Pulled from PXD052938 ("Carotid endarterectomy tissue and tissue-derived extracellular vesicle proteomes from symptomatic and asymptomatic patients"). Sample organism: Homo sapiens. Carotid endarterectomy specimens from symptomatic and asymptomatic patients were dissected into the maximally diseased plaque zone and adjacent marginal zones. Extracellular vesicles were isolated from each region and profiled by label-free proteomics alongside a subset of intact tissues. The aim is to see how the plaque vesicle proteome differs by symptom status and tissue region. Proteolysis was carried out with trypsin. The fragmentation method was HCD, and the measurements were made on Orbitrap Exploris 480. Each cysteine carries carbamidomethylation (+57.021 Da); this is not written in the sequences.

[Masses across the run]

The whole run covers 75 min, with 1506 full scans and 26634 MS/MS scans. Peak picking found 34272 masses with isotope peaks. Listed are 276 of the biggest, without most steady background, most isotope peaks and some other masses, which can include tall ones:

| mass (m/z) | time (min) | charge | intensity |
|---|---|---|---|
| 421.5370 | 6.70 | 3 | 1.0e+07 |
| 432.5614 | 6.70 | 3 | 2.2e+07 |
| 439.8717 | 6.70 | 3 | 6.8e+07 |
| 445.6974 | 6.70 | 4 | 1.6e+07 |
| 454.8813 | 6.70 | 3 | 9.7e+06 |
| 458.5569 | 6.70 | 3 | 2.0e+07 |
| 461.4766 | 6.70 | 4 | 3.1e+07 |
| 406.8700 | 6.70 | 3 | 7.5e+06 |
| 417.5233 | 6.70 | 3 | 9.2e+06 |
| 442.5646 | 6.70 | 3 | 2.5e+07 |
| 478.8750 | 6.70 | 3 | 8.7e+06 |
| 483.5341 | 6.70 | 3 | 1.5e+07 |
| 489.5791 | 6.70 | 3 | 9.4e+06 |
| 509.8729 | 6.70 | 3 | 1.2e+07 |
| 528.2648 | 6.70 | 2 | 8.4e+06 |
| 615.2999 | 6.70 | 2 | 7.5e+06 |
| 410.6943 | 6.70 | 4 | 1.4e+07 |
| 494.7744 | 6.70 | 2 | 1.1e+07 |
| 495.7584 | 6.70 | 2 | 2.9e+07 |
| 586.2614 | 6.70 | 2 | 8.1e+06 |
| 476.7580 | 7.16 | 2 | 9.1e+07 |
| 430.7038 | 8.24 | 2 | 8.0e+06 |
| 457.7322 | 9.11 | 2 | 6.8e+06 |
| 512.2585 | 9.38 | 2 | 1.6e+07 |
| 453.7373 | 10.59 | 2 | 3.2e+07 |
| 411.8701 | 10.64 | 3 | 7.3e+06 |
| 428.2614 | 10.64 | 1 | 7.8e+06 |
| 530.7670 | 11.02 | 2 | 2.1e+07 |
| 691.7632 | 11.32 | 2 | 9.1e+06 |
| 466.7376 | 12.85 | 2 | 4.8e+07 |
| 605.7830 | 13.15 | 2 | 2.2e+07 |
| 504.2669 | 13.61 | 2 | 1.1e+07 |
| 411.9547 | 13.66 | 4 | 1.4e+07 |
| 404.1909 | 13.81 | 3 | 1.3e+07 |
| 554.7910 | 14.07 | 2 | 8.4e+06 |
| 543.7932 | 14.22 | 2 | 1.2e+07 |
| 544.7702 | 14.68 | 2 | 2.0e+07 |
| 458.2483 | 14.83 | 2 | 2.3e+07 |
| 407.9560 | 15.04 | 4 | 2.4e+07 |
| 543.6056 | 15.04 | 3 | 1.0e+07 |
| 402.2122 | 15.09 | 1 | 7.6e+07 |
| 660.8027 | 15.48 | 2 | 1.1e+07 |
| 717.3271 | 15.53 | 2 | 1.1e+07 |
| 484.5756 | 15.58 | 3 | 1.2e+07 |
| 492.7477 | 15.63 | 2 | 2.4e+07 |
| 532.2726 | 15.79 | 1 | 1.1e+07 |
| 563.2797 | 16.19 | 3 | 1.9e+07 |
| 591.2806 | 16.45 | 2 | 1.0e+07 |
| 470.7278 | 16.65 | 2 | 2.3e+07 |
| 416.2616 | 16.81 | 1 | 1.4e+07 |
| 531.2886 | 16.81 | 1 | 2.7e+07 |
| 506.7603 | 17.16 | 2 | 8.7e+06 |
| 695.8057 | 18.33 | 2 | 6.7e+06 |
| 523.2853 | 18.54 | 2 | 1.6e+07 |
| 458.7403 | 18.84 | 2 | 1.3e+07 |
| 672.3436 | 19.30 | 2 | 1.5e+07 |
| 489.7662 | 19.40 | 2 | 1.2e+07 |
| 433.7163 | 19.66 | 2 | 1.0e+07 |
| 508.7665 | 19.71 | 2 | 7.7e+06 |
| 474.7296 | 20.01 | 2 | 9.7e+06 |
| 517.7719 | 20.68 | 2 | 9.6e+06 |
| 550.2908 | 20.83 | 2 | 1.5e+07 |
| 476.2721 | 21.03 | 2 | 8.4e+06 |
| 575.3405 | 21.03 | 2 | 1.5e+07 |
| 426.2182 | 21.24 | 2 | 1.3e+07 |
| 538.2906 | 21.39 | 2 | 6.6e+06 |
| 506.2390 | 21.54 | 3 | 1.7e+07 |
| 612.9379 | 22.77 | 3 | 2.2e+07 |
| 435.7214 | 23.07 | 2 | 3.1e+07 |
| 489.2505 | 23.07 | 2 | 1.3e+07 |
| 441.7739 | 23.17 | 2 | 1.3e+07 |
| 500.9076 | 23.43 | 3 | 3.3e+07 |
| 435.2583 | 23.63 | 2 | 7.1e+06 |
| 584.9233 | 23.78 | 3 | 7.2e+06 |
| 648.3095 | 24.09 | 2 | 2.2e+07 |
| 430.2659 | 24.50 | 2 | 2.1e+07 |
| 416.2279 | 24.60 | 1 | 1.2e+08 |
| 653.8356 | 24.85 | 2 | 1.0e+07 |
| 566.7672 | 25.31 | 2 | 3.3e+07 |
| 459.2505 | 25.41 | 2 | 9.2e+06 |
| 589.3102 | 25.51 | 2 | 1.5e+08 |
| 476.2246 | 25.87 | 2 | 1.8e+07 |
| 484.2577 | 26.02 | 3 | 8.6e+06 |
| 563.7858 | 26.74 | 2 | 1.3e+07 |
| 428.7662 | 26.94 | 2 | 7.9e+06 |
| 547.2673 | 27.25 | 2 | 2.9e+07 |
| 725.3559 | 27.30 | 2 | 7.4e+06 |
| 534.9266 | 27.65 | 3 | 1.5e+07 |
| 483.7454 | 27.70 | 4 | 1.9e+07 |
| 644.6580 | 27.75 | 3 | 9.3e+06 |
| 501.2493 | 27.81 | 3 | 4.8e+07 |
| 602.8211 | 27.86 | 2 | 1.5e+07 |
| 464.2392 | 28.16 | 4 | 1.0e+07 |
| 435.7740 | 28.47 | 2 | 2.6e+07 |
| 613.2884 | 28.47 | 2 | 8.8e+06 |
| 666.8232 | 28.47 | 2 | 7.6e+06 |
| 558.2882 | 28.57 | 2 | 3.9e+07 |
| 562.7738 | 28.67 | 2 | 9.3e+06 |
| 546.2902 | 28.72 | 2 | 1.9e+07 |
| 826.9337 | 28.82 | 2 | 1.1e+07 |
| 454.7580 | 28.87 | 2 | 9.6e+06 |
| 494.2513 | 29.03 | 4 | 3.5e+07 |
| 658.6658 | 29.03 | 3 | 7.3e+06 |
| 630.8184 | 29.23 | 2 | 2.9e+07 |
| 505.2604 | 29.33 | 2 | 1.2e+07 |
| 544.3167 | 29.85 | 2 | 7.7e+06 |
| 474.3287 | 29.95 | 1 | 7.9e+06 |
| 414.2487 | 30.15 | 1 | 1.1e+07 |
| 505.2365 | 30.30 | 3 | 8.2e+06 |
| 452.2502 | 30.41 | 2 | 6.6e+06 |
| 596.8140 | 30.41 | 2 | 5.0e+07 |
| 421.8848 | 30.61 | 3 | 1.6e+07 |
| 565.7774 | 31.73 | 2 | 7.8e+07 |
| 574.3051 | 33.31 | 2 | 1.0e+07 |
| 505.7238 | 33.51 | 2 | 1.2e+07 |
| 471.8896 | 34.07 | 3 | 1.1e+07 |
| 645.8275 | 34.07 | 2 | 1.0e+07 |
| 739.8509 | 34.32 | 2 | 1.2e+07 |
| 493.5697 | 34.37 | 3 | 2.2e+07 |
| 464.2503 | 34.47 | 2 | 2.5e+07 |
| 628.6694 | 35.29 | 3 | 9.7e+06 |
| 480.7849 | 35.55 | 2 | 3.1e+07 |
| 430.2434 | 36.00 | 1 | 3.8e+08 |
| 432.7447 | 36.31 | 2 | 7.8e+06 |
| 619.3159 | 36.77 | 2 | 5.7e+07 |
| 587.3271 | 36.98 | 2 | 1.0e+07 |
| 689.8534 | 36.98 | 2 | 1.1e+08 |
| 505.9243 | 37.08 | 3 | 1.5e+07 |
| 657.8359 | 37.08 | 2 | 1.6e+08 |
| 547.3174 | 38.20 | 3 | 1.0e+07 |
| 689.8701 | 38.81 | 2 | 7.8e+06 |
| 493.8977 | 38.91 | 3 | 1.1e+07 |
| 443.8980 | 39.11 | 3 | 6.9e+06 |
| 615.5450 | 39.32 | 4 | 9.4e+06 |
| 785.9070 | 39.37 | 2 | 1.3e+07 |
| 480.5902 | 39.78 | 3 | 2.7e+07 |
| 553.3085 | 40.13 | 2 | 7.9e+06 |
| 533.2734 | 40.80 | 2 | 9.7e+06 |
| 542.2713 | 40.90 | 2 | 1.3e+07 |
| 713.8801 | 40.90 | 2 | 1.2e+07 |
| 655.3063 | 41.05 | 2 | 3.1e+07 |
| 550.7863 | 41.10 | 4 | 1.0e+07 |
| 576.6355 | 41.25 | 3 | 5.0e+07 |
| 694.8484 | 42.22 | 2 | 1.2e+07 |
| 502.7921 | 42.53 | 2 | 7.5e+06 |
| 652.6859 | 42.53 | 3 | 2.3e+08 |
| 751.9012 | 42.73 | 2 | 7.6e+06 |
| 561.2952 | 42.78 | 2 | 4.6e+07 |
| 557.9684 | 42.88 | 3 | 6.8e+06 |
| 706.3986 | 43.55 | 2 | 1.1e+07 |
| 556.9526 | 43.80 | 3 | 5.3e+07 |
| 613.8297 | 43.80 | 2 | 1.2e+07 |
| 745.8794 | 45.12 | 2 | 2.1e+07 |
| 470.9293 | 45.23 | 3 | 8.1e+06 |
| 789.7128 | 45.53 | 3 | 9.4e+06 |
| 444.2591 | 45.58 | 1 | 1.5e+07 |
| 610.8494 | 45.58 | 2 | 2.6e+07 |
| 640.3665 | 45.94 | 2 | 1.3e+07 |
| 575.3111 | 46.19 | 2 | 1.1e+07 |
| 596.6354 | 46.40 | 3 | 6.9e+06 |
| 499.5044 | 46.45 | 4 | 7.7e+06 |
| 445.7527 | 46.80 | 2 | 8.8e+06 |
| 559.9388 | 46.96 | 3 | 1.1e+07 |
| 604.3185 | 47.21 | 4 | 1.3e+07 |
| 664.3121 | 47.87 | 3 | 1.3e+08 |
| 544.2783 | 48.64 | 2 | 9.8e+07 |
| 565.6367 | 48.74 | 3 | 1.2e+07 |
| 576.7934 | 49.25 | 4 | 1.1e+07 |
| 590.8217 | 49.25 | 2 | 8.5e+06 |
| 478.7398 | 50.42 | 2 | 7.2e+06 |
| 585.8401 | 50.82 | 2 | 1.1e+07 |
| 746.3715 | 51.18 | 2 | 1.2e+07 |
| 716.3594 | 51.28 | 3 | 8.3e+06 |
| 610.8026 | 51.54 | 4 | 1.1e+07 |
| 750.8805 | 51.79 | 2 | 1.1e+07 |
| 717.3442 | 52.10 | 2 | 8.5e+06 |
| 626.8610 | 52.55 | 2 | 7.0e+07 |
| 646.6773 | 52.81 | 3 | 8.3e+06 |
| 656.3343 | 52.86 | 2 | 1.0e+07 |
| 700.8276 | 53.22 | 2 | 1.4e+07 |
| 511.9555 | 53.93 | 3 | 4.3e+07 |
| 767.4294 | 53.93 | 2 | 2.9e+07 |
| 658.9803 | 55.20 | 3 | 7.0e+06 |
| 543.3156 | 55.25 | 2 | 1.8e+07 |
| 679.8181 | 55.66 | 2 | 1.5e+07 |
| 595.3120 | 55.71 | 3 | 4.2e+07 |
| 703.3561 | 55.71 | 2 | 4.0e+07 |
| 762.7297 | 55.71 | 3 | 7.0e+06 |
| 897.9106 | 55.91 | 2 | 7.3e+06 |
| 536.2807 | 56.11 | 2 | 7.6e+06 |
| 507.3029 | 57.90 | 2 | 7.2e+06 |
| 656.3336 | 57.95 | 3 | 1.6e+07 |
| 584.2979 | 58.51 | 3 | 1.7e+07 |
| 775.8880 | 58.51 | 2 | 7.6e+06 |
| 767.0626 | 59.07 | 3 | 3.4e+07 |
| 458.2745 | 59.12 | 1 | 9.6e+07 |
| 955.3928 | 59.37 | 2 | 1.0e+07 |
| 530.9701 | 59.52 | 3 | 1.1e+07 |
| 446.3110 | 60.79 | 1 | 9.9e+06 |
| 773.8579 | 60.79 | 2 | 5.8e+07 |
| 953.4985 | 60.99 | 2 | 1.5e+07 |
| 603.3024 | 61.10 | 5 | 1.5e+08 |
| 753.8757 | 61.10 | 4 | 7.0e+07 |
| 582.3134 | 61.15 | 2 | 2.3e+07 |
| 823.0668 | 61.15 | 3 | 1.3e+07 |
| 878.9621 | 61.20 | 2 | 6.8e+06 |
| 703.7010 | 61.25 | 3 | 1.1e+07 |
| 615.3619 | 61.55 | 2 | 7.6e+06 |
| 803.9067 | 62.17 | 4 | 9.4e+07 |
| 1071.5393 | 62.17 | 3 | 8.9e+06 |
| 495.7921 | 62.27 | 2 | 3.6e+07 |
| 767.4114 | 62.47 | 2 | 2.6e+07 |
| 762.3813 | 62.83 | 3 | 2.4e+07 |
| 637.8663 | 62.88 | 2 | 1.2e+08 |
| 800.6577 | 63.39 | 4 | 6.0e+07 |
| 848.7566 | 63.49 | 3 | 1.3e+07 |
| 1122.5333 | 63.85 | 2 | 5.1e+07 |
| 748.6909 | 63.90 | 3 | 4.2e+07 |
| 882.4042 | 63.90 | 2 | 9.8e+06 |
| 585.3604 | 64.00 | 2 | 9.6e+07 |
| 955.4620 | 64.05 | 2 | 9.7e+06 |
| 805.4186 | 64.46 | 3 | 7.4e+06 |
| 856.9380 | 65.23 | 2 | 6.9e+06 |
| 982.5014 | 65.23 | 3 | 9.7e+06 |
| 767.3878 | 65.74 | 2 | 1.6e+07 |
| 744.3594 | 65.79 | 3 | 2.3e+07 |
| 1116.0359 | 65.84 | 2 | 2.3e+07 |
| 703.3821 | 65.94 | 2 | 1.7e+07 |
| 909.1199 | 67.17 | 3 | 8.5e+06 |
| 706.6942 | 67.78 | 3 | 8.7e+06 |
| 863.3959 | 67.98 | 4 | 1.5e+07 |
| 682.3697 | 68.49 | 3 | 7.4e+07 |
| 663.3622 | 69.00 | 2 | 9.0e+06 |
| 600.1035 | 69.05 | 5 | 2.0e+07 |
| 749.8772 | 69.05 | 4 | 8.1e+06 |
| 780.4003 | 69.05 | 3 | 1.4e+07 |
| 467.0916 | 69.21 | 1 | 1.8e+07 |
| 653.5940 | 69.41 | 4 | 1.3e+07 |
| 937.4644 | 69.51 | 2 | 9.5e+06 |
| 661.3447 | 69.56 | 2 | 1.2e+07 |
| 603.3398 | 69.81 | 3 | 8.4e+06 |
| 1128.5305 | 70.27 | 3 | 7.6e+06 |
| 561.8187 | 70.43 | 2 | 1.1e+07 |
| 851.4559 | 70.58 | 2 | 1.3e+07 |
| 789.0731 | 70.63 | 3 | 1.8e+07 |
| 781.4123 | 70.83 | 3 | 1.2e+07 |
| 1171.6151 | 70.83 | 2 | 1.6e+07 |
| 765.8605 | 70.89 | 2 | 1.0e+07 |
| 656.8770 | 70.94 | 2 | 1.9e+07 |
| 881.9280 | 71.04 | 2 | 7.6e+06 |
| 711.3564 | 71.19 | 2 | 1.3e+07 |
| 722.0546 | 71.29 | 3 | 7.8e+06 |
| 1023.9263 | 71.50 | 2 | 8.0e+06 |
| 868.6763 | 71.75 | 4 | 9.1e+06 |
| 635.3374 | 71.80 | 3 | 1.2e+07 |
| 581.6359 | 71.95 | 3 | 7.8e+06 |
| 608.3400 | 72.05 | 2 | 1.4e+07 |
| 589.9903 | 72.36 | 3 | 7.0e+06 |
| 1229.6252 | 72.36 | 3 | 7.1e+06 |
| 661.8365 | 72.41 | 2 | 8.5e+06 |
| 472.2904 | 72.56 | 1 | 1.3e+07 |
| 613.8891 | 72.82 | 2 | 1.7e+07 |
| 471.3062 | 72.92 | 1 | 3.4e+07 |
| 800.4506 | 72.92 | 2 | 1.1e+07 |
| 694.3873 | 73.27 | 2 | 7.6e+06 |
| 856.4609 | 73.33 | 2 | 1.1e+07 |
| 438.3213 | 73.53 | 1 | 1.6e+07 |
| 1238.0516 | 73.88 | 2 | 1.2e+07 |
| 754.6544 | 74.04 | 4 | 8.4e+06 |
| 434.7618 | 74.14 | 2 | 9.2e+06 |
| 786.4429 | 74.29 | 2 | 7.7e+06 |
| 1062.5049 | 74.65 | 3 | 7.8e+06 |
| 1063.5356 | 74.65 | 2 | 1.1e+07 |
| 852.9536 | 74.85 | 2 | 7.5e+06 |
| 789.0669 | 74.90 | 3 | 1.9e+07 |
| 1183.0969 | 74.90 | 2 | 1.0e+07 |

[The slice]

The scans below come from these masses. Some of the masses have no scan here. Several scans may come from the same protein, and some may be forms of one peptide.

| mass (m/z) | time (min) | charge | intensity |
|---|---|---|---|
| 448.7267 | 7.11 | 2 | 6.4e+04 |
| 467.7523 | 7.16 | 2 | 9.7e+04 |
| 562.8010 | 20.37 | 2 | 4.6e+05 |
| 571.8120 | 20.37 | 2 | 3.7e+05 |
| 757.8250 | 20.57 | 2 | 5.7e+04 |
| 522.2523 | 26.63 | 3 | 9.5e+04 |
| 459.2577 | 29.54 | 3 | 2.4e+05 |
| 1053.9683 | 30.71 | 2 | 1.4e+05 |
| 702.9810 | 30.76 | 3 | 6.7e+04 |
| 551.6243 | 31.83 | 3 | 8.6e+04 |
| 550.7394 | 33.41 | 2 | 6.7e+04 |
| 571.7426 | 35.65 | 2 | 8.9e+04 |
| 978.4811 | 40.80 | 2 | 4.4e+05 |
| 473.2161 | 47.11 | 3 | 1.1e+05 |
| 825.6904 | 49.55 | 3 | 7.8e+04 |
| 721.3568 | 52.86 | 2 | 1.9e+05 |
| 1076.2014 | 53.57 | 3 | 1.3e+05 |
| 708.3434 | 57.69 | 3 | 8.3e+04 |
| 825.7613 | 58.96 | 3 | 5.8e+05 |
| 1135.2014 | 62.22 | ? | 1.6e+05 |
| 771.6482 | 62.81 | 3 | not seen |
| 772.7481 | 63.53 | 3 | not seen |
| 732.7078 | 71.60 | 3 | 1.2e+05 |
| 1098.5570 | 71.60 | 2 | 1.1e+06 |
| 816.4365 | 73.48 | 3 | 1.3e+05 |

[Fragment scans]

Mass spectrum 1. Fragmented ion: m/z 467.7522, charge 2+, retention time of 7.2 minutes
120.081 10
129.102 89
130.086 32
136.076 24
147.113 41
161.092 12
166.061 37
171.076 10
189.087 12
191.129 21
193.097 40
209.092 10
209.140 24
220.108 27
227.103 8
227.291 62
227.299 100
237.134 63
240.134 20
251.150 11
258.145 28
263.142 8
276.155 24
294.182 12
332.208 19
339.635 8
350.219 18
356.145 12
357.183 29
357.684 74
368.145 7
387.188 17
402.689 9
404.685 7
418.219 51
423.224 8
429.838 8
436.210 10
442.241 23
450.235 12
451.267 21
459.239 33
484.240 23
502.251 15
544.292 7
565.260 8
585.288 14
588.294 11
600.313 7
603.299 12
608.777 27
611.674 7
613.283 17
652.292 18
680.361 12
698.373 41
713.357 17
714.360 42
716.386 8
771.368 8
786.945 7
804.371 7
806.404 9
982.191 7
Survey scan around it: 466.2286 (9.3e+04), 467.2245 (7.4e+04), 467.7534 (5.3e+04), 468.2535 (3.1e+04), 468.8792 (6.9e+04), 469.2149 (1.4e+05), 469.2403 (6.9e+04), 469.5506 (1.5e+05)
Peak annotations:
y1 +K	147.113
y2 +E	276.155
y3 +E[Dehydrated]	387.188
y4 +P	484.240
y5 +T	585.288
y6 +L	698.373
y7 2+ +H	418.219
b2 +VH	237.134
b3 +L	350.219
b4 +T	451.267
y1-H2O	129.102
y1-NH3	130.086
y2-H2O	258.145
y6-H2O	680.361
b3-H2O	332.208
a2	209.140
prec-NH3 2+	459.239
internal LTPE[Dehydrated]	423.224
Proposed peptides:
1) VHLTPE[Dehydrated]EK, 40%
2) VHLTPEE[Dehydrated]K, 35%
3) VHLT[Dehydrated]PEEK, 10%
Protein: Hemoglobin subunit beta (HBB, P68871) (or a close relative)

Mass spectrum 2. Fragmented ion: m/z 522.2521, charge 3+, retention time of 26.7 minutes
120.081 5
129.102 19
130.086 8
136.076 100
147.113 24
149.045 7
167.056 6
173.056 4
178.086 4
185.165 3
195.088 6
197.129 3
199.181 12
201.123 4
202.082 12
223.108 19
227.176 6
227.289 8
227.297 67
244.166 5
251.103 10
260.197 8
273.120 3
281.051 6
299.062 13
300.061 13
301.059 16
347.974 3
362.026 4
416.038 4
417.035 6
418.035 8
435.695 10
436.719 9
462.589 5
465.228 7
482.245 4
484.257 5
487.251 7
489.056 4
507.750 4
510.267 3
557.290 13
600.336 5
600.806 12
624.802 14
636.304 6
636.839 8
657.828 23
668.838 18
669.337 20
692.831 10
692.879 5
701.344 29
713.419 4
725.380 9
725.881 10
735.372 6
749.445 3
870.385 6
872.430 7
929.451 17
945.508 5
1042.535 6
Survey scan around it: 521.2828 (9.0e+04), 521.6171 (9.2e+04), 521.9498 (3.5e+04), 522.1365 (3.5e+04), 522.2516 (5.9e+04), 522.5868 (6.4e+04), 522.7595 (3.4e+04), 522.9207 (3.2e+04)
Peak annotations:
y1 +K	147.113
y2 +I	260.197
y6	735.372
y7 +H	872.430
y7 2+	436.719
y9 +LG	1042.535
y10 2+ +A	557.290
y11 2+ +S	600.806
y12 2+ +N	657.828
y13 2+ +S	701.344
b2 +YS	251.103
b6	636.304
b9 +GHV	929.451
b9 2+	465.228
y1-H2O	129.102
y1-NH3	130.086
y13-NH3 2+	692.831
a2	223.108
internal GH	195.088
internal SN	202.082
internal NSA	273.120
Imm-Y	136.076
Proposed peptides:
1) YSNSALGHVN[Deamidated]CTIK, 95%
Protein: Reticulon-4 (RTN4, Q9NQC3)

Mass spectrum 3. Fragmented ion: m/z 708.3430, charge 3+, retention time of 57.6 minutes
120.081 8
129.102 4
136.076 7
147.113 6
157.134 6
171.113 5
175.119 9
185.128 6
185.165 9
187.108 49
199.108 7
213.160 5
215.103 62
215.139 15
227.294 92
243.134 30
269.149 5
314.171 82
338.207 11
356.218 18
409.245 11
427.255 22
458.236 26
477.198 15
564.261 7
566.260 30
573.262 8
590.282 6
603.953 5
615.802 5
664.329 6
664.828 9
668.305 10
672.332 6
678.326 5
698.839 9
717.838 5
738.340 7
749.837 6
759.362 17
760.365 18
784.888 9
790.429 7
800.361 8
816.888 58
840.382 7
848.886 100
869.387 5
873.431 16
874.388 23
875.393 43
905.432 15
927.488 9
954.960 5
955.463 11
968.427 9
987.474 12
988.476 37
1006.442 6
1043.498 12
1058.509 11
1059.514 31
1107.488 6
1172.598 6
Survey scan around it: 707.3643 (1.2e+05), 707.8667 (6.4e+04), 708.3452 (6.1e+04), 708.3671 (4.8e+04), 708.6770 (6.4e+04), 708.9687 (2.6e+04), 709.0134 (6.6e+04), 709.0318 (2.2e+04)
Peak annotations:
y1 +R	175.119
y7	869.387
y8 +H	1006.442
y9 +T	1107.488
y11 2+ +DI	668.305
y12 2+ +Y	749.837
y13 2+ +T	800.361
y14 2+ +P	848.886
y15 2+ +L	905.432
y15 3+	603.953
y16 2+ +V	954.960
b2 +DV	215.103
b3 +V	314.171
b4 +L	427.255
y9-CH4SO	1043.498
y12-CH4SO 2+	717.838
y14-CH4SO 2+	816.888
y14-NH3 2+	840.382
y15-CH4SO 2+	873.431
b4-H2O	409.245
a2	187.108
internal PTYD	477.198
internal PTYDI	590.282
Imm-Y	136.076
Proposed peptides:
1) DVVLPTYDITHSM[Oxidation]LEAM[Oxidation]R, 99%
Protein: Protein O-glucosyltransferase 3 (POGLUT3, Q7Z4H8)
Likely interfering peptide: ELLALDSVDPEGR, charge 2, m/z 707.37; its peaks: b2 243.134, b3 356.218, y4 458.236, y5 573.262, y6 672.332, y7 759.362, y8 874.388, y9 987.474, y10 1058.509

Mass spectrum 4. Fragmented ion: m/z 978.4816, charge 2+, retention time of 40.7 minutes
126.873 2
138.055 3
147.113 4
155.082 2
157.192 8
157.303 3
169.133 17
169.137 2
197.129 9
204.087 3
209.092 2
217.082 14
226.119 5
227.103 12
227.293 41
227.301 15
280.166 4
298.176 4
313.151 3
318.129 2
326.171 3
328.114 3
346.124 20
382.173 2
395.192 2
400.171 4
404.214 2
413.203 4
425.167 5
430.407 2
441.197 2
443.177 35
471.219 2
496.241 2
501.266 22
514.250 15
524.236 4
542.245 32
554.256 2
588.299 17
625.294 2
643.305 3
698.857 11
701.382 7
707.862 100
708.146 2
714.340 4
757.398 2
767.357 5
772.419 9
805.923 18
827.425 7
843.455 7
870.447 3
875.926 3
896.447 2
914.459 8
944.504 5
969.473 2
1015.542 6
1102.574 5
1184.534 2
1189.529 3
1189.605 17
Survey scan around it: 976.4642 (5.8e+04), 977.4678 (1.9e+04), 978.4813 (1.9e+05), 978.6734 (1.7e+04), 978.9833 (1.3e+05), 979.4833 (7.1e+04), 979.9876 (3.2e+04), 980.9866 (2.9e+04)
Peak annotations:
y1 +K	147.113
y3 +QE	404.214
y4 +P	501.266
y5 +S	588.299
y6 +L	701.382
y7 +A	772.419
y8 +A	843.455
y9 +T	944.504
y10 +A	1015.542
y11 +S	1102.574
y12 +S	1189.605
y15 2+ +PGA	707.862
y16 2+ +V	757.398
y17 2+ +P	805.923
y18 2+ +E	870.447
b2 +TD	217.082
b3 +E	346.124
b4 +P	443.177
b5 +V	542.245
b8 +PGA	767.357
b13	1184.534
y15-H2O 2+	698.857
b3-H2O	328.114
b4-H2O	425.167
b5-H2O	524.236
a3	318.129
a5	514.250
prec-H2O 2+	969.473
internal PG	155.082
internal PV-CO	169.133
internal PV	197.129
internal EP-H2O	209.092
internal PQ	226.119
internal EP	227.103
internal LSP-H2O	280.166
internal LSP	298.176
internal SPQ	313.151
internal EPV	326.171
internal DEPV	441.197
internal PGASSA	471.219
Proposed peptides:
1) TDEPVPGASSATAALSPQEK, 99%
Protein: Tensin-1 (TNS1, Q9HBL0)

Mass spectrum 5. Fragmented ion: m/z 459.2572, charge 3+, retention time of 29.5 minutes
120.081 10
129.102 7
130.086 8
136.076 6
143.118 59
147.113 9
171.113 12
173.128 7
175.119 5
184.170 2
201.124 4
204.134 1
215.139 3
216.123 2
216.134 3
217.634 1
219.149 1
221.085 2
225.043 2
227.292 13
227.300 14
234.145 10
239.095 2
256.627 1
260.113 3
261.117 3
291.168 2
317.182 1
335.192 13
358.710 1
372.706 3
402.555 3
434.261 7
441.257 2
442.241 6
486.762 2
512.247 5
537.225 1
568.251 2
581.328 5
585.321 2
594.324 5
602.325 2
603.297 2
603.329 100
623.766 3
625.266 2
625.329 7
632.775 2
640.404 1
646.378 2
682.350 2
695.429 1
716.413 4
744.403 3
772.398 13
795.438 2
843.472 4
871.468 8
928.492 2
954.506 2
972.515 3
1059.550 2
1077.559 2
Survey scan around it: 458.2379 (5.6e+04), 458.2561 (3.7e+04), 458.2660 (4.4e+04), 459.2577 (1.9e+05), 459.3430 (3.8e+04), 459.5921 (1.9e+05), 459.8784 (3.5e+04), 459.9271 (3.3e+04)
Peak annotations:
y1 +K	147.113
y2 +S	234.145
y3 +T	335.192
y4 +V	434.261
y4 2+	217.634
y5 +F	581.328
y5 2+	291.168
y10 2+	603.329
y10 3+	402.555
b2 +AV	171.113
b6	682.350
b7 +L	795.438
y1-H2O	129.102
y1-NH3	130.086
y2-H2O	216.134
y3-H2O	317.182
y10-H2O 2+	594.324
a2	143.118
internal VT-CO	173.128
internal VT	201.124
internal PREE	512.247
internal PREEL	625.329
internal PREELF	772.398
Imm-F	120.081
Proposed peptides:
1) AVPREELFVTSK, 99%
Protein: Aldo-keto reductase family 1 member A1 (AKR1A1, P14550)

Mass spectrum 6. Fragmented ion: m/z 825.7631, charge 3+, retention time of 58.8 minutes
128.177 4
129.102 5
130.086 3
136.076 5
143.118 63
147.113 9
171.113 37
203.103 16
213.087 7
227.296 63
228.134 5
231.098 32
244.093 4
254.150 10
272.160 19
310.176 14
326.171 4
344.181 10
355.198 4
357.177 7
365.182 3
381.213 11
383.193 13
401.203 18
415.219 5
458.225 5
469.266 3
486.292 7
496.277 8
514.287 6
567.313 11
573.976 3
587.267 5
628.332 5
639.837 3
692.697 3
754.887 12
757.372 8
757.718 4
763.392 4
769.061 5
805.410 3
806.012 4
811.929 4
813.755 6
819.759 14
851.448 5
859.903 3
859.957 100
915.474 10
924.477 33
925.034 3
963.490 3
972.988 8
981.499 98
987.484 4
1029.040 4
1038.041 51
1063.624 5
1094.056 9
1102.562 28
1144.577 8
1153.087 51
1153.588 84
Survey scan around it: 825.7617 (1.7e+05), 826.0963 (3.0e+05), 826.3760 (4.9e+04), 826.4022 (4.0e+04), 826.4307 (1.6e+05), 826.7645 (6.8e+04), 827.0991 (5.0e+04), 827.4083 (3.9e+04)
Peak annotations:
y1 +K	147.113
y2 +Y	310.176
y3 +A	381.213
y5 +SV	567.313
y9	1063.624
y13 2+	754.887
y15 2+ +PL	859.957
y16 2+ +E	924.477
y17 2+ +N	981.499
y18 2+ +L	1038.041
y19 2+ +E	1102.562
y20 2+ +T	1153.087
y20 3+	769.061
b2 +AV	171.113
b3 +T	272.160
b4 +E	401.203
b5 +L	514.287
b6 +N	628.332
b7 +E	757.372
y1-H2O	129.102
y1-NH3	130.086
y15-NH3 2+	851.448
y16-H2O 2+	915.474
y17-NH3 2+	972.988
y18-H2O 2+	1029.040
y19-NH3 2+	1094.056
y20-NH3 2+	1144.577
b3-H2O	254.150
b4-H2O	383.193
b5-H2O	496.277
a2	143.118
a5	486.292
prec-H2O 3+	819.759
internal TE-CO	203.103
internal TE-H2O	213.087
internal LN	228.134
internal TE	231.098
internal NE	244.093
internal TEL-H2O	326.171
internal TEL	344.181
internal ELN	357.177
internal TELN	458.225
Imm-Y	136.076
y20 2+ M+1	1153.588
Proposed peptides:
1) AVTELNEPLSNEDRNLLSVAYK, 99%
Protein: 14-3-3 protein eta (YWHAH, Q04917)

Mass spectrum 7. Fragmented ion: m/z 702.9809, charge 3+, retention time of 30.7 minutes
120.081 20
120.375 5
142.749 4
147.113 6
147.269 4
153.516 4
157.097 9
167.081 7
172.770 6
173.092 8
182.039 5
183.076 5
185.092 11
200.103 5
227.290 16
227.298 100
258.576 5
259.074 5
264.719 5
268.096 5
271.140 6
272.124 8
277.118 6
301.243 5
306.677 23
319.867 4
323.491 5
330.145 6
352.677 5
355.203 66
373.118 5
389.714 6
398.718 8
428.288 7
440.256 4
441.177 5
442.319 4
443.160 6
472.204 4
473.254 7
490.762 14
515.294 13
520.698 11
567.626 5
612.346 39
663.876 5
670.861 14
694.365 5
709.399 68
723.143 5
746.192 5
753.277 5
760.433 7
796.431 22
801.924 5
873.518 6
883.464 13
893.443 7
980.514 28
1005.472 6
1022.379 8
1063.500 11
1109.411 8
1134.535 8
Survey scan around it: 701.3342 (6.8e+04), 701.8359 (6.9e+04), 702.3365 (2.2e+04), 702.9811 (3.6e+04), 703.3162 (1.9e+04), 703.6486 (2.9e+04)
Peak annotations:
y5	515.294
y6 +P	612.346
y6 2+	306.677
y7 +P	709.399
y7 2+	355.203
y8 +S	796.431
y8 2+	398.718
y9 +S	883.464
y10 +P	980.514
y10 2+	490.762
b6	753.277
y8-H2O 2+	389.714
b2-H2O	183.076
b3-H2O	330.145
b9-H2O	1022.379
b10-H2O	1109.411
a2	173.092
internal GV	157.097
internal SP-H2O	167.081
internal SP	185.092
internal SPS	272.124
internal FE	277.118
Imm-F	120.081
Proposed peptides:
1) EAFEEM[Oxidation]EGTSPSSPPPSGVR, 90%
Protein: Tensin-1 (TNS1, Q9HBL0)

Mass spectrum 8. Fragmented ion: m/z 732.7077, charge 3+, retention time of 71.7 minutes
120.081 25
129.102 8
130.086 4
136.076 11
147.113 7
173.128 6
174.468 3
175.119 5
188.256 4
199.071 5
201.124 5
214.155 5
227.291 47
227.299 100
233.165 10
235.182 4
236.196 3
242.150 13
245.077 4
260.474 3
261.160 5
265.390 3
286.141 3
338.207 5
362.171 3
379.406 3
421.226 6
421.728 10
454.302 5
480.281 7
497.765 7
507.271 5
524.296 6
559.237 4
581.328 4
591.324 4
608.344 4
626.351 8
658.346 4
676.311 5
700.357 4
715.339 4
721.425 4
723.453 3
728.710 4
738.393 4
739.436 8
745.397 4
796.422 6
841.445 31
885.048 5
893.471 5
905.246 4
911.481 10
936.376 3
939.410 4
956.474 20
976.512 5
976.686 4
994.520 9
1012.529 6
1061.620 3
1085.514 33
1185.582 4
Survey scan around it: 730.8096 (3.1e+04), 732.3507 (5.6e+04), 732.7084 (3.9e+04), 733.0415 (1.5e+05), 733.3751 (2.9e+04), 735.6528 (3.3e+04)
Peak annotations:
y1 +K	147.113
y4 +SFV	480.281
y5 +T	581.328
y7 +PY	841.445
y7 2+	421.226
y8 +D	956.474
y9 +E	1085.514
b2 +QI	242.150
b4 +LV	454.302
b6 +GD	626.351
b7 +I	739.436
b9 +GD	911.481
b10 +T	1012.529
y1-H2O	129.102
y1-NH3	130.086
b3-NH3	338.207
b6-H2O	608.344
b7-H2O	721.425
b9-H2O	893.471
b10-H2O	994.520
a2	214.155
internal TV-CO	173.128
internal TV	201.124
internal ED	245.077
internal GDI	286.141
internal PYT	362.171
Imm-F	120.081
Imm-Y	136.076
Proposed peptides:
1) QILVGDIGDTVEDPYTSFVK, 99%
Protein: Cofilin-2 (CFL2, Q9Y281)

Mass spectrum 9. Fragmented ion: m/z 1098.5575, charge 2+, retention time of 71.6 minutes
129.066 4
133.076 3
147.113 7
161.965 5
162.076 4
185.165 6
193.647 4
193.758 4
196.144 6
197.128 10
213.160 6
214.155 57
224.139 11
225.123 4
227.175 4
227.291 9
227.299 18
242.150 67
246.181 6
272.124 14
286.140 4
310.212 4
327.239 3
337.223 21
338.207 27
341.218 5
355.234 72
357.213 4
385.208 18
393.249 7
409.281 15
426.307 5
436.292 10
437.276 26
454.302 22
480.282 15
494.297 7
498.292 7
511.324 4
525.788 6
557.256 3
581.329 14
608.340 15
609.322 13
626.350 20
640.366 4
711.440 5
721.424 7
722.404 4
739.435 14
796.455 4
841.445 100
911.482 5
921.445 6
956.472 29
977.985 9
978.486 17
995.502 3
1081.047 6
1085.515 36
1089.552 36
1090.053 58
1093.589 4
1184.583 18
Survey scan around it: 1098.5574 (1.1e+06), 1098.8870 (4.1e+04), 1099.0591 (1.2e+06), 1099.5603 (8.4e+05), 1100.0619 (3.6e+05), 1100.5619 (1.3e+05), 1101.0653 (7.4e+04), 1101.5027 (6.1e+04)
Same neutral mass as scan 8, in a different charge state and at about the same time. Shared peaks include scan 8's b7, b9, y1, y4, y5, y7, y8 and y9.
Peak annotations:
y1 +K	147.113
y2 +V	246.181
y3 +F	393.249
y4 +S	480.282
y5 +T	581.329
y7 +PY	841.445
y8 +D	956.472
y9 +E	1085.515
y10 +V	1184.583
y17 2+	921.445
y18 2+ +L	977.985
b2 +QI	242.150
b3 +L	355.234
b4 +V	454.302
b5 +G	511.324
b6 +D	626.350
b7 +I	739.435
b8 +G	796.455
b9 +D	911.482
b2-H2O	224.139
b2-NH3	225.123
b3-H2O	337.223
b3-NH3	338.207
b4-H2O	436.292
b4-NH3	437.276
b5-NH3	494.297
b6-H2O	608.340
b6-NH3	609.322
b7-H2O	721.424
b7-NH3	722.404
b10-NH3	995.502
b11-H2O	1093.589
a2	214.155
a3	327.239
a4	426.307
a7	711.440
prec-H2O 2+	1089.552
prec-NH3 2+	1090.053
internal LV-CO	185.165
internal LV	213.160
internal IL	227.175
internal VGD	272.124
internal GDI	286.140
internal LVGD	385.208
y18 2+ M+1	978.486
Proposed peptides:
1) QILVGDIGDTVEDPYTSFVK, 99%
Protein: Cofilin-2 (CFL2, Q9Y281)

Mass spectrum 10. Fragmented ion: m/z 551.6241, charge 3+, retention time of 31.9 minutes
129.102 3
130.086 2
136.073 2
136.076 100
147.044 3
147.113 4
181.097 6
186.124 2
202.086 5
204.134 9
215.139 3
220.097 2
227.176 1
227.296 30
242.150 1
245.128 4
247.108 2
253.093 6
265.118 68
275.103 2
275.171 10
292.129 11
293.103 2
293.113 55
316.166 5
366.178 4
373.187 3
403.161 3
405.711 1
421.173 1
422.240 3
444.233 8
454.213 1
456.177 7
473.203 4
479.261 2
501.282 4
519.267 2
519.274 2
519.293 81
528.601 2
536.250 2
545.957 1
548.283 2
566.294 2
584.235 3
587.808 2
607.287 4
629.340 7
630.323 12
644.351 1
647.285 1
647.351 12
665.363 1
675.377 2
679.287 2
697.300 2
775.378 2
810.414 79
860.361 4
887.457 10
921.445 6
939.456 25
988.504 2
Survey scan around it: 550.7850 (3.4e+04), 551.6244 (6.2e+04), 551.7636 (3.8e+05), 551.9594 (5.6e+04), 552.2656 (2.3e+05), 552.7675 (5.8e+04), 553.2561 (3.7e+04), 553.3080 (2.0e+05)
Peak annotations:
y1 +K	147.113
y2 +G	204.134
y6	675.377
y8 +PD	887.457
y8 2+	444.233
y9 +T	988.504
y11 2+ +SV	587.808
y12 2+ +I	644.351
b2 +DH	253.093
b3 +L	366.178
b4 +I	479.261
b5 +S	566.294
b6 +V	665.363
y1-H2O	129.102
y1-NH3	130.086
y2-H2O	186.124
b5-H2O	548.283
b6-H2O	647.351
Proposed peptides:
1) DHLISVTPDSIRDGK, 90%
Protein: Inter-alpha-trypsin inhibitor heavy chain H5 (ITIH5, Q86UX2)
Likely interfering peptide: YEYQPFAGK, charge 2, m/z 551.76; its peaks: y3 275.171, b2 293.113, y4 422.240, b3 456.177, y5 519.293, b4 584.235, y7 810.414, y8 939.456

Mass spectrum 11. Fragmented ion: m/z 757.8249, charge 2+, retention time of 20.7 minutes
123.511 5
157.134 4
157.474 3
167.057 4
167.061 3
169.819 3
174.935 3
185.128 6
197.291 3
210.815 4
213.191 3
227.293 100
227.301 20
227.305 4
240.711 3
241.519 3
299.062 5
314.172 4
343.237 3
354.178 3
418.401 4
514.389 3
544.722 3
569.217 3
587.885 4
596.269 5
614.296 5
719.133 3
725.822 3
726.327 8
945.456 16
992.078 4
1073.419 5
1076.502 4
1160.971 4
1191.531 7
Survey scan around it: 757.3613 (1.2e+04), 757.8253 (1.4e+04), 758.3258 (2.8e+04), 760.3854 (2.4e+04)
Peak annotations:
y9	1073.419
b2 +LA	185.128
b3 +E	314.172
b9	1076.502
b10 +D	1191.531
b10 2+	596.269
a2	157.134
prec-CH4SO 2+	725.822
Proposed peptides:
1) LAEQAERYDDM[Oxidation]AS, 85%
Protein: 14-3-3 protein eta (YWHAH, Q04917)

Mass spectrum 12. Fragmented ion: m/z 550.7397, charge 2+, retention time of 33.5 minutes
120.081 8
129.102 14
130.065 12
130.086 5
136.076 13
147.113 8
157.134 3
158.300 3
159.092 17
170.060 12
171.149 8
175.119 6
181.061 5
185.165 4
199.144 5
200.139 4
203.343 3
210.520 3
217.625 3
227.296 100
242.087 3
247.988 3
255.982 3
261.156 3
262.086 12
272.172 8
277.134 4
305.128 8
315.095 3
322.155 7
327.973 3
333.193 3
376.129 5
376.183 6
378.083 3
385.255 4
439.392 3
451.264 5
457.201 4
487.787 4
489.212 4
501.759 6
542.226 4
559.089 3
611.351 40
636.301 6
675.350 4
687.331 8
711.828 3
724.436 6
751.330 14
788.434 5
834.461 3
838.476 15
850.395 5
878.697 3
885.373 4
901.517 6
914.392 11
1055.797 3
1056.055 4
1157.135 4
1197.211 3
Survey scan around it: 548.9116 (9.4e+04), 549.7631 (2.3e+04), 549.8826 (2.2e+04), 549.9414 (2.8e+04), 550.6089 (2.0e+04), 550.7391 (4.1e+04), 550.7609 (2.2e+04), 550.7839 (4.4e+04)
Peak annotations:
y1 +K	147.113
y2 +N	261.156
y3 +D	376.183
y5 +LM[Oxidation]	636.301
y6 +D	751.330
y7 +Y	914.392
y1-H2O	129.102
y1-NH3	130.086
y6-CH4SO	687.331
y7-CH4SO	850.395
a2	322.155
prec-NH3 2+	542.226
Imm-Y	136.076
Imm-W	159.092
Proposed peptides:
1) WYDLM[Oxidation]DNK, 99%
Protein: Extended synaptotagmin-1 (ESYT1, Q9BSJ8)

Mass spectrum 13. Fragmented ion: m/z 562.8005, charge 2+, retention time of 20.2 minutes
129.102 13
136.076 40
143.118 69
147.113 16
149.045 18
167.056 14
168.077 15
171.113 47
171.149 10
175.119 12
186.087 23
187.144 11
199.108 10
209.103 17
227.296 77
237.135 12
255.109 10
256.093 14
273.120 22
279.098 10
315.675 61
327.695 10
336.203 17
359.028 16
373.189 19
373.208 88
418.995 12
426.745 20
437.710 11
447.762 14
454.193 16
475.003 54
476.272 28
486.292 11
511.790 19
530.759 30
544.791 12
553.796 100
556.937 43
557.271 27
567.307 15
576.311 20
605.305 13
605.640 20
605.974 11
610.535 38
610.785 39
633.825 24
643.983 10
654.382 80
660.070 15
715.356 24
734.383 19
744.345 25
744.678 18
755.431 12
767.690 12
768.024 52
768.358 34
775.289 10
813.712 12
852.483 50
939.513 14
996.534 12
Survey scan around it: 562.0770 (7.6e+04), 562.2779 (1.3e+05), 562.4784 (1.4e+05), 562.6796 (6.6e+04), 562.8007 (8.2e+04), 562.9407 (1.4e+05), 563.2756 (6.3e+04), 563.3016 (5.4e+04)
Peak annotations:
y1 +K	147.113
y3 +PE	373.208
y4 +L	486.292
y6 +PA	654.382
y6 2+	327.695
y7 +T	755.431
y8 +P	852.483
y8 2+	426.745
y9 +S	939.513
y10 +G	996.534
b2 +QG	186.087
b3 +S	273.120
y1-H2O	129.102
b2-H2O	168.077
b3-H2O	255.109
b3-NH3	256.093
b5-NH3	454.193
b8-H2O	734.383
prec-H2O 2+	553.796
Proposed peptides:
1) QGSPTPALPEK, 99%
Protein: Tensin-1 (TNS1, Q9HBL0)

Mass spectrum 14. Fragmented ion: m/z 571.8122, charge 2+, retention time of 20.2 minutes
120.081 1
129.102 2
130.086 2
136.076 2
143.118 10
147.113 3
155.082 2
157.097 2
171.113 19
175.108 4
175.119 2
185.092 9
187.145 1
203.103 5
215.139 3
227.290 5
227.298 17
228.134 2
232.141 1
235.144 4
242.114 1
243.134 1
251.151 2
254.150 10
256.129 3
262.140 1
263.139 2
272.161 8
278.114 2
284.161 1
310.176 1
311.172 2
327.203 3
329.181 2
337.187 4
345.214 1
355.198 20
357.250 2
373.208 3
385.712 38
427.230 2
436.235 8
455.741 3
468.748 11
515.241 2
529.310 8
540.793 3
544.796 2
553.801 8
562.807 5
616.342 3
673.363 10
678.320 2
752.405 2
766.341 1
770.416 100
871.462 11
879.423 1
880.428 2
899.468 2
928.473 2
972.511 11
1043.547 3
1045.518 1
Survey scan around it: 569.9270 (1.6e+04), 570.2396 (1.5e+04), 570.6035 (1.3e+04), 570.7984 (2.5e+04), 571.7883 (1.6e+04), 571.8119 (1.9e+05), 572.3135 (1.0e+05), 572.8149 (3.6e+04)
Peak annotations:
y1 +R	175.119
y2 +G	232.141
y5 +PSL	529.310
y6 +S	616.342
y7 +G	673.363
y7 2+	337.187
y8 +P	770.416
y8 2+	385.712
y9 +T	871.462
y9 2+	436.235
y10 +T	972.511
y11 +A	1043.547
b2 +VA	171.113
b3 +T	272.161
b4 +T	373.208
y8-H2O	752.405
y9-H2O 2+	427.230
b3-H2O	254.150
b4-H2O	355.198
a2	143.118
a4	345.214
prec-H2O 2+	562.807
internal PG	155.082
internal SP-CO	157.097
internal TT-CO	175.108
internal SP	185.092
internal TT	203.103
internal PGS	242.114
internal TPG	256.129
Proposed peptides:
1) VATTPGSPSLGR, 99%
Protein: Tensin-1 (TNS1, Q9HBL0)

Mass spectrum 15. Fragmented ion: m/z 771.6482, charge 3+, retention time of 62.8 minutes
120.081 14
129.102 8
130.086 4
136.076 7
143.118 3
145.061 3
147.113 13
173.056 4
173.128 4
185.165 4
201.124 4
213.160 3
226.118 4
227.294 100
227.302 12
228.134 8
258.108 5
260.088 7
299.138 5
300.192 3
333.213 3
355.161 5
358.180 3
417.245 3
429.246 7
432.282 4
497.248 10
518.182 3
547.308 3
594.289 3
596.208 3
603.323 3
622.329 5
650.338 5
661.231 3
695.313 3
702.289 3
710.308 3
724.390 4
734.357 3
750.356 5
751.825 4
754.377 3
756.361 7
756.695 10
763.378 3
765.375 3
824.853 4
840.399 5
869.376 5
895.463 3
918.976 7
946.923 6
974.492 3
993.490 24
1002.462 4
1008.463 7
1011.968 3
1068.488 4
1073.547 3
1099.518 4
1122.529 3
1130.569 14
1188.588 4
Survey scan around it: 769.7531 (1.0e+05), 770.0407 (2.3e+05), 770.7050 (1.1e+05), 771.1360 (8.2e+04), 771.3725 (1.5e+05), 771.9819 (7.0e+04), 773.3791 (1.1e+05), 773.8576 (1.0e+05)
Peak annotations: no ion series assigned
Proposed peptides: no confident match

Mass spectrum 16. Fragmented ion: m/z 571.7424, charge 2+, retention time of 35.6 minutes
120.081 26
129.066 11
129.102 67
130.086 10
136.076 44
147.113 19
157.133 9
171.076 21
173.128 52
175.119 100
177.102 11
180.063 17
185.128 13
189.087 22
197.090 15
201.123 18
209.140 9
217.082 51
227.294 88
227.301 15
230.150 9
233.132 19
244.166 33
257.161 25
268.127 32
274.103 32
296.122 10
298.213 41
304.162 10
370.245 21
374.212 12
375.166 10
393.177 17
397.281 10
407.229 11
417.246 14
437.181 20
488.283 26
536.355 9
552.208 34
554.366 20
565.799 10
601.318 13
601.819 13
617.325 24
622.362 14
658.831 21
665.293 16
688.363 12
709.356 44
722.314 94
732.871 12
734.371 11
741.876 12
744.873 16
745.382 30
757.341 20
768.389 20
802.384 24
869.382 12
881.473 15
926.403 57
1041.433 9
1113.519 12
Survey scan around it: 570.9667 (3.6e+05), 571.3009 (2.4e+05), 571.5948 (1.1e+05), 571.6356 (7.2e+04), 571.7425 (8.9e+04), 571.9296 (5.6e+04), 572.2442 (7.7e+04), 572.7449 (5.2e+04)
Peak annotations: no ion series assigned
Proposed peptides: no confident match

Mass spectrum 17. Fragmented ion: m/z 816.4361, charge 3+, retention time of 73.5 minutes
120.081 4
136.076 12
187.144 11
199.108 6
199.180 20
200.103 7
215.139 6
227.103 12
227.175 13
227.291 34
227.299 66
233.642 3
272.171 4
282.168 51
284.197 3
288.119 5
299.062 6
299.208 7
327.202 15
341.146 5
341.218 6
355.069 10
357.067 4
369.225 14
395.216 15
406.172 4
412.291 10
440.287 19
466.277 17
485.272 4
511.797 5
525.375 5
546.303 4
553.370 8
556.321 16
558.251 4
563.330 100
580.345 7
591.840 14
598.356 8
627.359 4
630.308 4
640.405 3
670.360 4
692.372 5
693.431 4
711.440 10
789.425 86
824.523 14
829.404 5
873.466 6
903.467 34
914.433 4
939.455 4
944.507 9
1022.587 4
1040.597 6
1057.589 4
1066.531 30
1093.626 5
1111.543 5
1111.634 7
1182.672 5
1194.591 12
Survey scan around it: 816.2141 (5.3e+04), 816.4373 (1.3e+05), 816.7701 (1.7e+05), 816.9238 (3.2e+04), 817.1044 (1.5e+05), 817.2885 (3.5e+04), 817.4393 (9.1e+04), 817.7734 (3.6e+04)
Peak annotations:
y2 +PR	272.171
y3 +P	369.225
y4 +P	466.277
y4 2+	233.642
y5 +P	563.330
y5 2+	282.168
y6 +E	692.372
y7 +P	789.425
y7 2+	395.216
y8 +N	903.467
y9 +Y	1066.531
y10 +Q	1194.591
b2 +IL	227.175
b3 +G	284.197
b4 +G	341.218
b5 +V	440.287
b6 +I	553.370
b7 +S	640.405
b8 +A	711.440
b9 +I	824.523
b11 +SE	1040.597
b12 +A	1111.634
b13 +A	1182.672
y5-NH3	546.303
y18-NH3 2+	939.455
b8-H2O	693.431
b11-H2O	1022.587
b12-H2O	1093.626
a2	199.180
a5	412.291
a6	525.375
internal PE-CO	199.108
internal AQ	200.103
internal PE	227.103
internal SEA	288.119
internal LGGV	327.202
internal NPE	341.146
internal QYN	406.172
Imm-Y	136.076
Proposed peptides:
1) ILGGVISAISEAAAQYNPEPPPPR, 99%
Protein: Calpain small subunit 1 (CAPNS1, P04632)

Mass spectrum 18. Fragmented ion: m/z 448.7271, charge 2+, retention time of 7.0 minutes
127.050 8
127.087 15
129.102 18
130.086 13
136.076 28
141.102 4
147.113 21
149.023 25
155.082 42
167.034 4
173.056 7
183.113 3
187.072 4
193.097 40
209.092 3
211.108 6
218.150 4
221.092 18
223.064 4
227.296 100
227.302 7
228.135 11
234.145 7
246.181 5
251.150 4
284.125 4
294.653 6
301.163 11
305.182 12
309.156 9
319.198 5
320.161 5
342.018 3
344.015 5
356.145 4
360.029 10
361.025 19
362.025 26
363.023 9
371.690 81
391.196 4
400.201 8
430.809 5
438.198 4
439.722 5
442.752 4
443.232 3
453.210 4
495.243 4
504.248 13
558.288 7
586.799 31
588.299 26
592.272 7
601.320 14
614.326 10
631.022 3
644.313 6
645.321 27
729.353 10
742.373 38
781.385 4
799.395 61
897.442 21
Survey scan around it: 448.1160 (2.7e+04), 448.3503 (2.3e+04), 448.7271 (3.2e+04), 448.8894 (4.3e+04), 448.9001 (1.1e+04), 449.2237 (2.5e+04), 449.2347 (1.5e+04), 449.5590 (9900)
Peak annotations:
y1 +K	147.113
y2 +A	218.150
y6	588.299
y6 2+	294.653
y7 +G	645.321
y8 +P	742.373
y8 2+	371.690
b2 +GP	155.082
b4 +PG	309.156
y1-H2O	129.102
y1-NH3	130.086
a2	127.087
prec-H2O 2+	439.722
Proposed peptides:
1) GPPGPTDGAK, 65%
2) PGPGPTDGAK, 30%
Protein: Transforming acidic coiled-coil-containing protein 2 (TACC2, O95359), if the peptide is right
Likely interfering peptide: GYVQPADTGHTAK, charge 3, m/z 448.89; its peaks: b2 221.092, y3 319.198, b3 320.161, y6 614.326, y7 729.353, y9 897.442

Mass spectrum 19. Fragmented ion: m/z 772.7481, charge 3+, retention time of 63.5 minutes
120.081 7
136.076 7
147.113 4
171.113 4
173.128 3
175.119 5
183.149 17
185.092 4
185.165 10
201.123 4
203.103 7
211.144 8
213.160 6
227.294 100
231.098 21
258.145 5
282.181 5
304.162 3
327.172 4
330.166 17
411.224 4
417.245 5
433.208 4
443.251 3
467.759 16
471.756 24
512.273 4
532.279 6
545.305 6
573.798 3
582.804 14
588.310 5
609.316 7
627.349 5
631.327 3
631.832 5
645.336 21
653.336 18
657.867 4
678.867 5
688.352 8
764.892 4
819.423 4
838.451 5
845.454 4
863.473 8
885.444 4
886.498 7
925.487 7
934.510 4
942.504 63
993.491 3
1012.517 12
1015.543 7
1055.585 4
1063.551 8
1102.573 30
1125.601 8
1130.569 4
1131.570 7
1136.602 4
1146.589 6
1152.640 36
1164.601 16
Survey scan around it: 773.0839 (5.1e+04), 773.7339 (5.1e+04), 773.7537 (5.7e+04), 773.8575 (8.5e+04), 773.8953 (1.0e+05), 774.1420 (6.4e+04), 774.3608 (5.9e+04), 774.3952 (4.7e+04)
Peak annotations:
y1 +R	175.119
y5	645.336
y7 +SL	845.454
y8 +P	942.504
y8 2+	471.756
y9 +I	1055.585
y10 +P	1152.640
y11 2+ +T	627.349
b6	653.336
b6 2+	327.172
b8 +PL	863.473
b9 +A	934.510
b9 2+	467.759
b10 +E	1063.551
b10 2+	532.279
b11 +T	1164.601
b11 2+	582.804
b12 2+ +P	631.327
b11-H2O	1146.589
b11-H2O 2+	573.798
b13-H2O 2+	678.867
a11	1136.602
internal SL-CO	173.128
internal PL-CO	183.149
internal PS	185.092
internal SL	201.123
internal ET-CO	203.103
internal PL	211.144
internal ET	231.098
internal PLA	282.181
internal PLAE	411.224
internal PLAET	512.273
Imm-F	120.081
b12 2+ M+1	631.832
Proposed peptides:
1) SRPSPQPLAETPIPSLPEFPR, 99%
Protein: Tensin-1 (TNS1, Q9HBL0)

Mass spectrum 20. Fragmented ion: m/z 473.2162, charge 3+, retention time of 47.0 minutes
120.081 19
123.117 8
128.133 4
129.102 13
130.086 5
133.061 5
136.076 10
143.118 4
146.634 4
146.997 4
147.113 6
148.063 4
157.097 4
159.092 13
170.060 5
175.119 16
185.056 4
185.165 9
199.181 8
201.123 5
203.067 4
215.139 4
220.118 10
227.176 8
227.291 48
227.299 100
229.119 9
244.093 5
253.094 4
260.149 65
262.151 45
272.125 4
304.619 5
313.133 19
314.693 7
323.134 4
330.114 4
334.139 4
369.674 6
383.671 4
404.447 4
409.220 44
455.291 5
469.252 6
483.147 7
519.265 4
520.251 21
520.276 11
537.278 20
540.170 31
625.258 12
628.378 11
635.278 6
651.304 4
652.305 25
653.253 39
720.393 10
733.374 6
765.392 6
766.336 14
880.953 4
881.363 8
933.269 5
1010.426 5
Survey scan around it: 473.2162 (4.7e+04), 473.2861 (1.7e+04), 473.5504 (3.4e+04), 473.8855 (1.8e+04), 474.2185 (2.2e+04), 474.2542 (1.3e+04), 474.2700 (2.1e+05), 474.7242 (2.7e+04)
Peak annotations:
y1 +R	175.119
y2 +S	262.151
y3 +F	409.220
y4 +Q	537.278
y5 +D	652.305
y6 +L	765.392
b4	483.147
b5 +G	540.170
b6 +I	653.253
b7 +L	766.336
b7 2+	383.671
b8 +D	881.363
y4-H2O	519.265
y4-NH3	520.251
y5-NH3	635.278
a2	203.067
a6	625.258
Imm-F	120.081
Proposed peptides:
1) DDDHGILDQFSR, 99%
Protein: PALM2-AKAP2 fusion protein (PALM2AKAP2, Q9Y2D5)

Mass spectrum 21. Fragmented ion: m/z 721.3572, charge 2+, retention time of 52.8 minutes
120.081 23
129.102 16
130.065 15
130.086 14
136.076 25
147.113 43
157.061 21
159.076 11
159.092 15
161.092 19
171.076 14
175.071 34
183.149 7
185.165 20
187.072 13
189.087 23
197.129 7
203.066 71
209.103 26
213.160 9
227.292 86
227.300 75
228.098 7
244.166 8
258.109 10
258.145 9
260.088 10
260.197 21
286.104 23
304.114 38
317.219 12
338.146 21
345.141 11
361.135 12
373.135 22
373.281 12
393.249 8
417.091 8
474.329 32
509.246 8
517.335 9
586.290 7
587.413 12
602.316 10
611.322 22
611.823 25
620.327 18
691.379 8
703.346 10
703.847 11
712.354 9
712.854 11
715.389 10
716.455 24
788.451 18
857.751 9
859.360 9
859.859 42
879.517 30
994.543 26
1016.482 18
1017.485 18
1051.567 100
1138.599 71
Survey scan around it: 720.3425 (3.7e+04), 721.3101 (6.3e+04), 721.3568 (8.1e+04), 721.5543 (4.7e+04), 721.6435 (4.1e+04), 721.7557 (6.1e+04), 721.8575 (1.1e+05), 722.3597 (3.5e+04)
Peak annotations:
y1 +K	147.113
y2 +L	260.197
y3 +L	373.281
y4 +T	474.329
y5 +I	587.413
y6 +E	716.455
y7 +Y	879.517
y8 +D	994.543
y9 +G	1051.567
y10 +S	1138.599
y11 2+ +T	620.327
b2 +SD	203.066
b3 +T	304.114
y1-H2O	129.102
y1-NH3	130.086
y11-H2O 2+	611.322
b3-H2O	286.104
b4-H2O	373.135
a2	175.071
prec-H2O 2+	712.354
internal TS-CO	161.092
internal TS-H2O	171.076
internal TS	189.087
internal SGD	260.088
internal DTSG	361.135
Imm-Y	136.076
y11-H2O 2+ M+1	611.823
prec-H2O 2+ M+1	712.854
Proposed peptides:
1) SDTSGDYEITLLK, 99%
Protein: Annexin A3 (ANXA3, P12429)

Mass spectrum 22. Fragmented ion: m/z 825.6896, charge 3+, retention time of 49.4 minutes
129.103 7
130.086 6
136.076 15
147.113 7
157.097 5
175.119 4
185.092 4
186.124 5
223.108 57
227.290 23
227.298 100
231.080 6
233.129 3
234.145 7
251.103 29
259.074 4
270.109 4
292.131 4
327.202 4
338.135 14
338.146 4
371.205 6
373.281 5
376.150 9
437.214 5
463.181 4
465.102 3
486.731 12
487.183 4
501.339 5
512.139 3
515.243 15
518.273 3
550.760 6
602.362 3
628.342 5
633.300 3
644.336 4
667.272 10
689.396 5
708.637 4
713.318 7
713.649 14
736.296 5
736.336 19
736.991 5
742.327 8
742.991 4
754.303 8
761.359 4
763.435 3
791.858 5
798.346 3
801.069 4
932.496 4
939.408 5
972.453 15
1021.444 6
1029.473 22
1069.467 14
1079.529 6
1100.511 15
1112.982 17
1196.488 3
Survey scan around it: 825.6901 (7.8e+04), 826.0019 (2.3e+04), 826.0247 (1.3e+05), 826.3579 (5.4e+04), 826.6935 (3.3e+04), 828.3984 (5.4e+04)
Peak annotations:
y1 +K	147.113
y2 +S	234.145
y3 +H	371.205
y4 +F	518.273
y5 +D	633.300
y6 +Q	761.359
y8 +PN	972.453
y8 2+	486.731
y9 +G	1029.473
y9 2+	515.243
y10 +A	1100.511
y10 2+	550.760
y16 2+	939.408
y18 2+ +PY	1069.467
y18 3+	713.318
y19 2+ +S	1112.982
y19 3+	742.327
b2 +SY	251.103
b3 +S	338.135
y1-H2O	129.103
y1-NH3	130.086
y14-NH3 2+	791.858
a2	223.108
internal SP-CO	157.097
internal SP	185.092
internal PYD	376.150
internal SPYD	463.181
Imm-Y	136.076
y18 3+ M+1	713.649
Proposed peptides:
1) SYSPYDYQ[Deamidated]PCLAGPNQDFHSK, 35%
Protein: Tensin-1 (TNS1, Q9HBL0), if the peptide is right

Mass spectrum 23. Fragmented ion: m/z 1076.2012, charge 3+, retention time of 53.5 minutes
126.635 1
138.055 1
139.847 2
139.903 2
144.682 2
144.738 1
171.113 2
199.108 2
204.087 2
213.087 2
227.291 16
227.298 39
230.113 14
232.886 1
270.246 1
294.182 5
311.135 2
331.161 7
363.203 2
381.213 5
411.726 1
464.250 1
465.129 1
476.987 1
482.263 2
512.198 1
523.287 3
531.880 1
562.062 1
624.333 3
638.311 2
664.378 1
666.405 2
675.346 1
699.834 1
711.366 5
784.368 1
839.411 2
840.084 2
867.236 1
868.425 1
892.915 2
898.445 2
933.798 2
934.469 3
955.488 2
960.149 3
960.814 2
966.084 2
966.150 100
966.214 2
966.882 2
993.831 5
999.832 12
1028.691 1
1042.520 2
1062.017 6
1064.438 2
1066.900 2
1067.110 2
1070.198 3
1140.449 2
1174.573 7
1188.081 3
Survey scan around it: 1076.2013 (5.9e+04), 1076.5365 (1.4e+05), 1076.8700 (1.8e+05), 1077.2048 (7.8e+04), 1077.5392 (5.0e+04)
Peak annotations:
y2 +FK	294.182
y3 +S	381.213
y5 +AA	523.287
y6 +D	638.311
y16 2+	898.445
y19 2+ +PTE	1062.017
y21 2+ +PQ	1174.573
y27 3+	966.150
y28 3+ +T	999.832
b2 +TQ	230.113
b3 +T	331.161
b6 +PPV	624.333
b7 +S	711.366
y3-H2O	363.203
b2-NH3	213.087
b18-NH3 2+	955.488
b20-NH3 2+	1042.520
prec-H2O 3+	1070.198
Proposed peptides:
1) TQTPPVSPAPQPTEERLPSSPVYEDAASFK, 90%
Protein: Src substrate cortactin (CTTN, Q14247)

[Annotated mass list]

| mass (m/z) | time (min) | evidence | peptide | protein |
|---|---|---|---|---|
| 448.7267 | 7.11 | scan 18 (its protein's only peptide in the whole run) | GPPGPTDGAK (uncertain) | TACC2, if the peptide is right (rests on one peptide) |
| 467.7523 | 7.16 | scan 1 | VHLTPE[Dehydrated]EK (site uncertain) | HBB (or a close relative) |
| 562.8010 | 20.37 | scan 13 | QGSPTPALPEK | TNS1 |
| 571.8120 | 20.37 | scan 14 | VATTPGSPSLGR | TNS1 |
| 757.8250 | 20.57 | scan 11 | LAEQAERYDDM[Oxidation]AS | YWHAH |
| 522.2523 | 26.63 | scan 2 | YSNSALGHVN[Deamidated]CTIK | RTN4 |
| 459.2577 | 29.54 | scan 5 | AVPREELFVTSK | AKR1A1 |
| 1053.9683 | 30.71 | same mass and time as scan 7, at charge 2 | EAFEEM[Oxidation]EGTSPSSPPPSGVR | TNS1 |
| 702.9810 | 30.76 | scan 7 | EAFEEM[Oxidation]EGTSPSSPPPSGVR | TNS1 |
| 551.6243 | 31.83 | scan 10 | DHLISVTPDSIRDGK | ITIH5 |
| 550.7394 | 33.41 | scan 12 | WYDLM[Oxidation]DNK | ESYT1 |
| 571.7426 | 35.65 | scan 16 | not assigned | - |
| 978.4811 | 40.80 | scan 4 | TDEPVPGASSATAALSPQEK | TNS1 |
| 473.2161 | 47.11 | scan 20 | DDDHGILDQFSR | PALM2AKAP2 |
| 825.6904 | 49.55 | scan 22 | SYSPYDYQ[Deamidated]PCLAGPNQDFHSK (only a guess) | TNS1, if the peptide is right |
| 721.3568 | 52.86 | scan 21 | SDTSGDYEITLLK | ANXA3 |
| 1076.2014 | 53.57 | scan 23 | TQTPPVSPAPQPTEERLPSSPVYEDAASFK | CTTN |
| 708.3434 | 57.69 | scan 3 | DVVLPTYDITHSM[Oxidation]LEAM[Oxidation]R | POGLUT3 |
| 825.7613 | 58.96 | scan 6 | AVTELNEPLSNEDRNLLSVAYK | YWHAH |
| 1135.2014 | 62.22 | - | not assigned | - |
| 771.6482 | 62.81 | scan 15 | not assigned | - |
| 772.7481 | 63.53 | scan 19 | SRPSPQPLAETPIPSLPEFPR | TNS1 |
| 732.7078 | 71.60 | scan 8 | QILVGDIGDTVEDPYTSFVK | CFL2 |
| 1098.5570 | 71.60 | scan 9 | QILVGDIGDTVEDPYTSFVK | CFL2 |
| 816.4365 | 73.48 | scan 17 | ILGGVISAISEAAAQYNPEPPPPR | CAPNS1 |

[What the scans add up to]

- Scans 4, 7, 13, 14 and 19: 5 peptides of Tensin-1 (TNS1, Q9HBL0). These scans cover residues 543-562, 803-823, 1076-1095, 1367-1378 and 1483-1493 of its 1839 residues. Scan 22 may belong here too.
- Scans 6 and 11: 2 peptides of 14-3-3 protein eta (YWHAH, Q04917). These scans cover residues 13-25 and 29-50 of its 246 residues.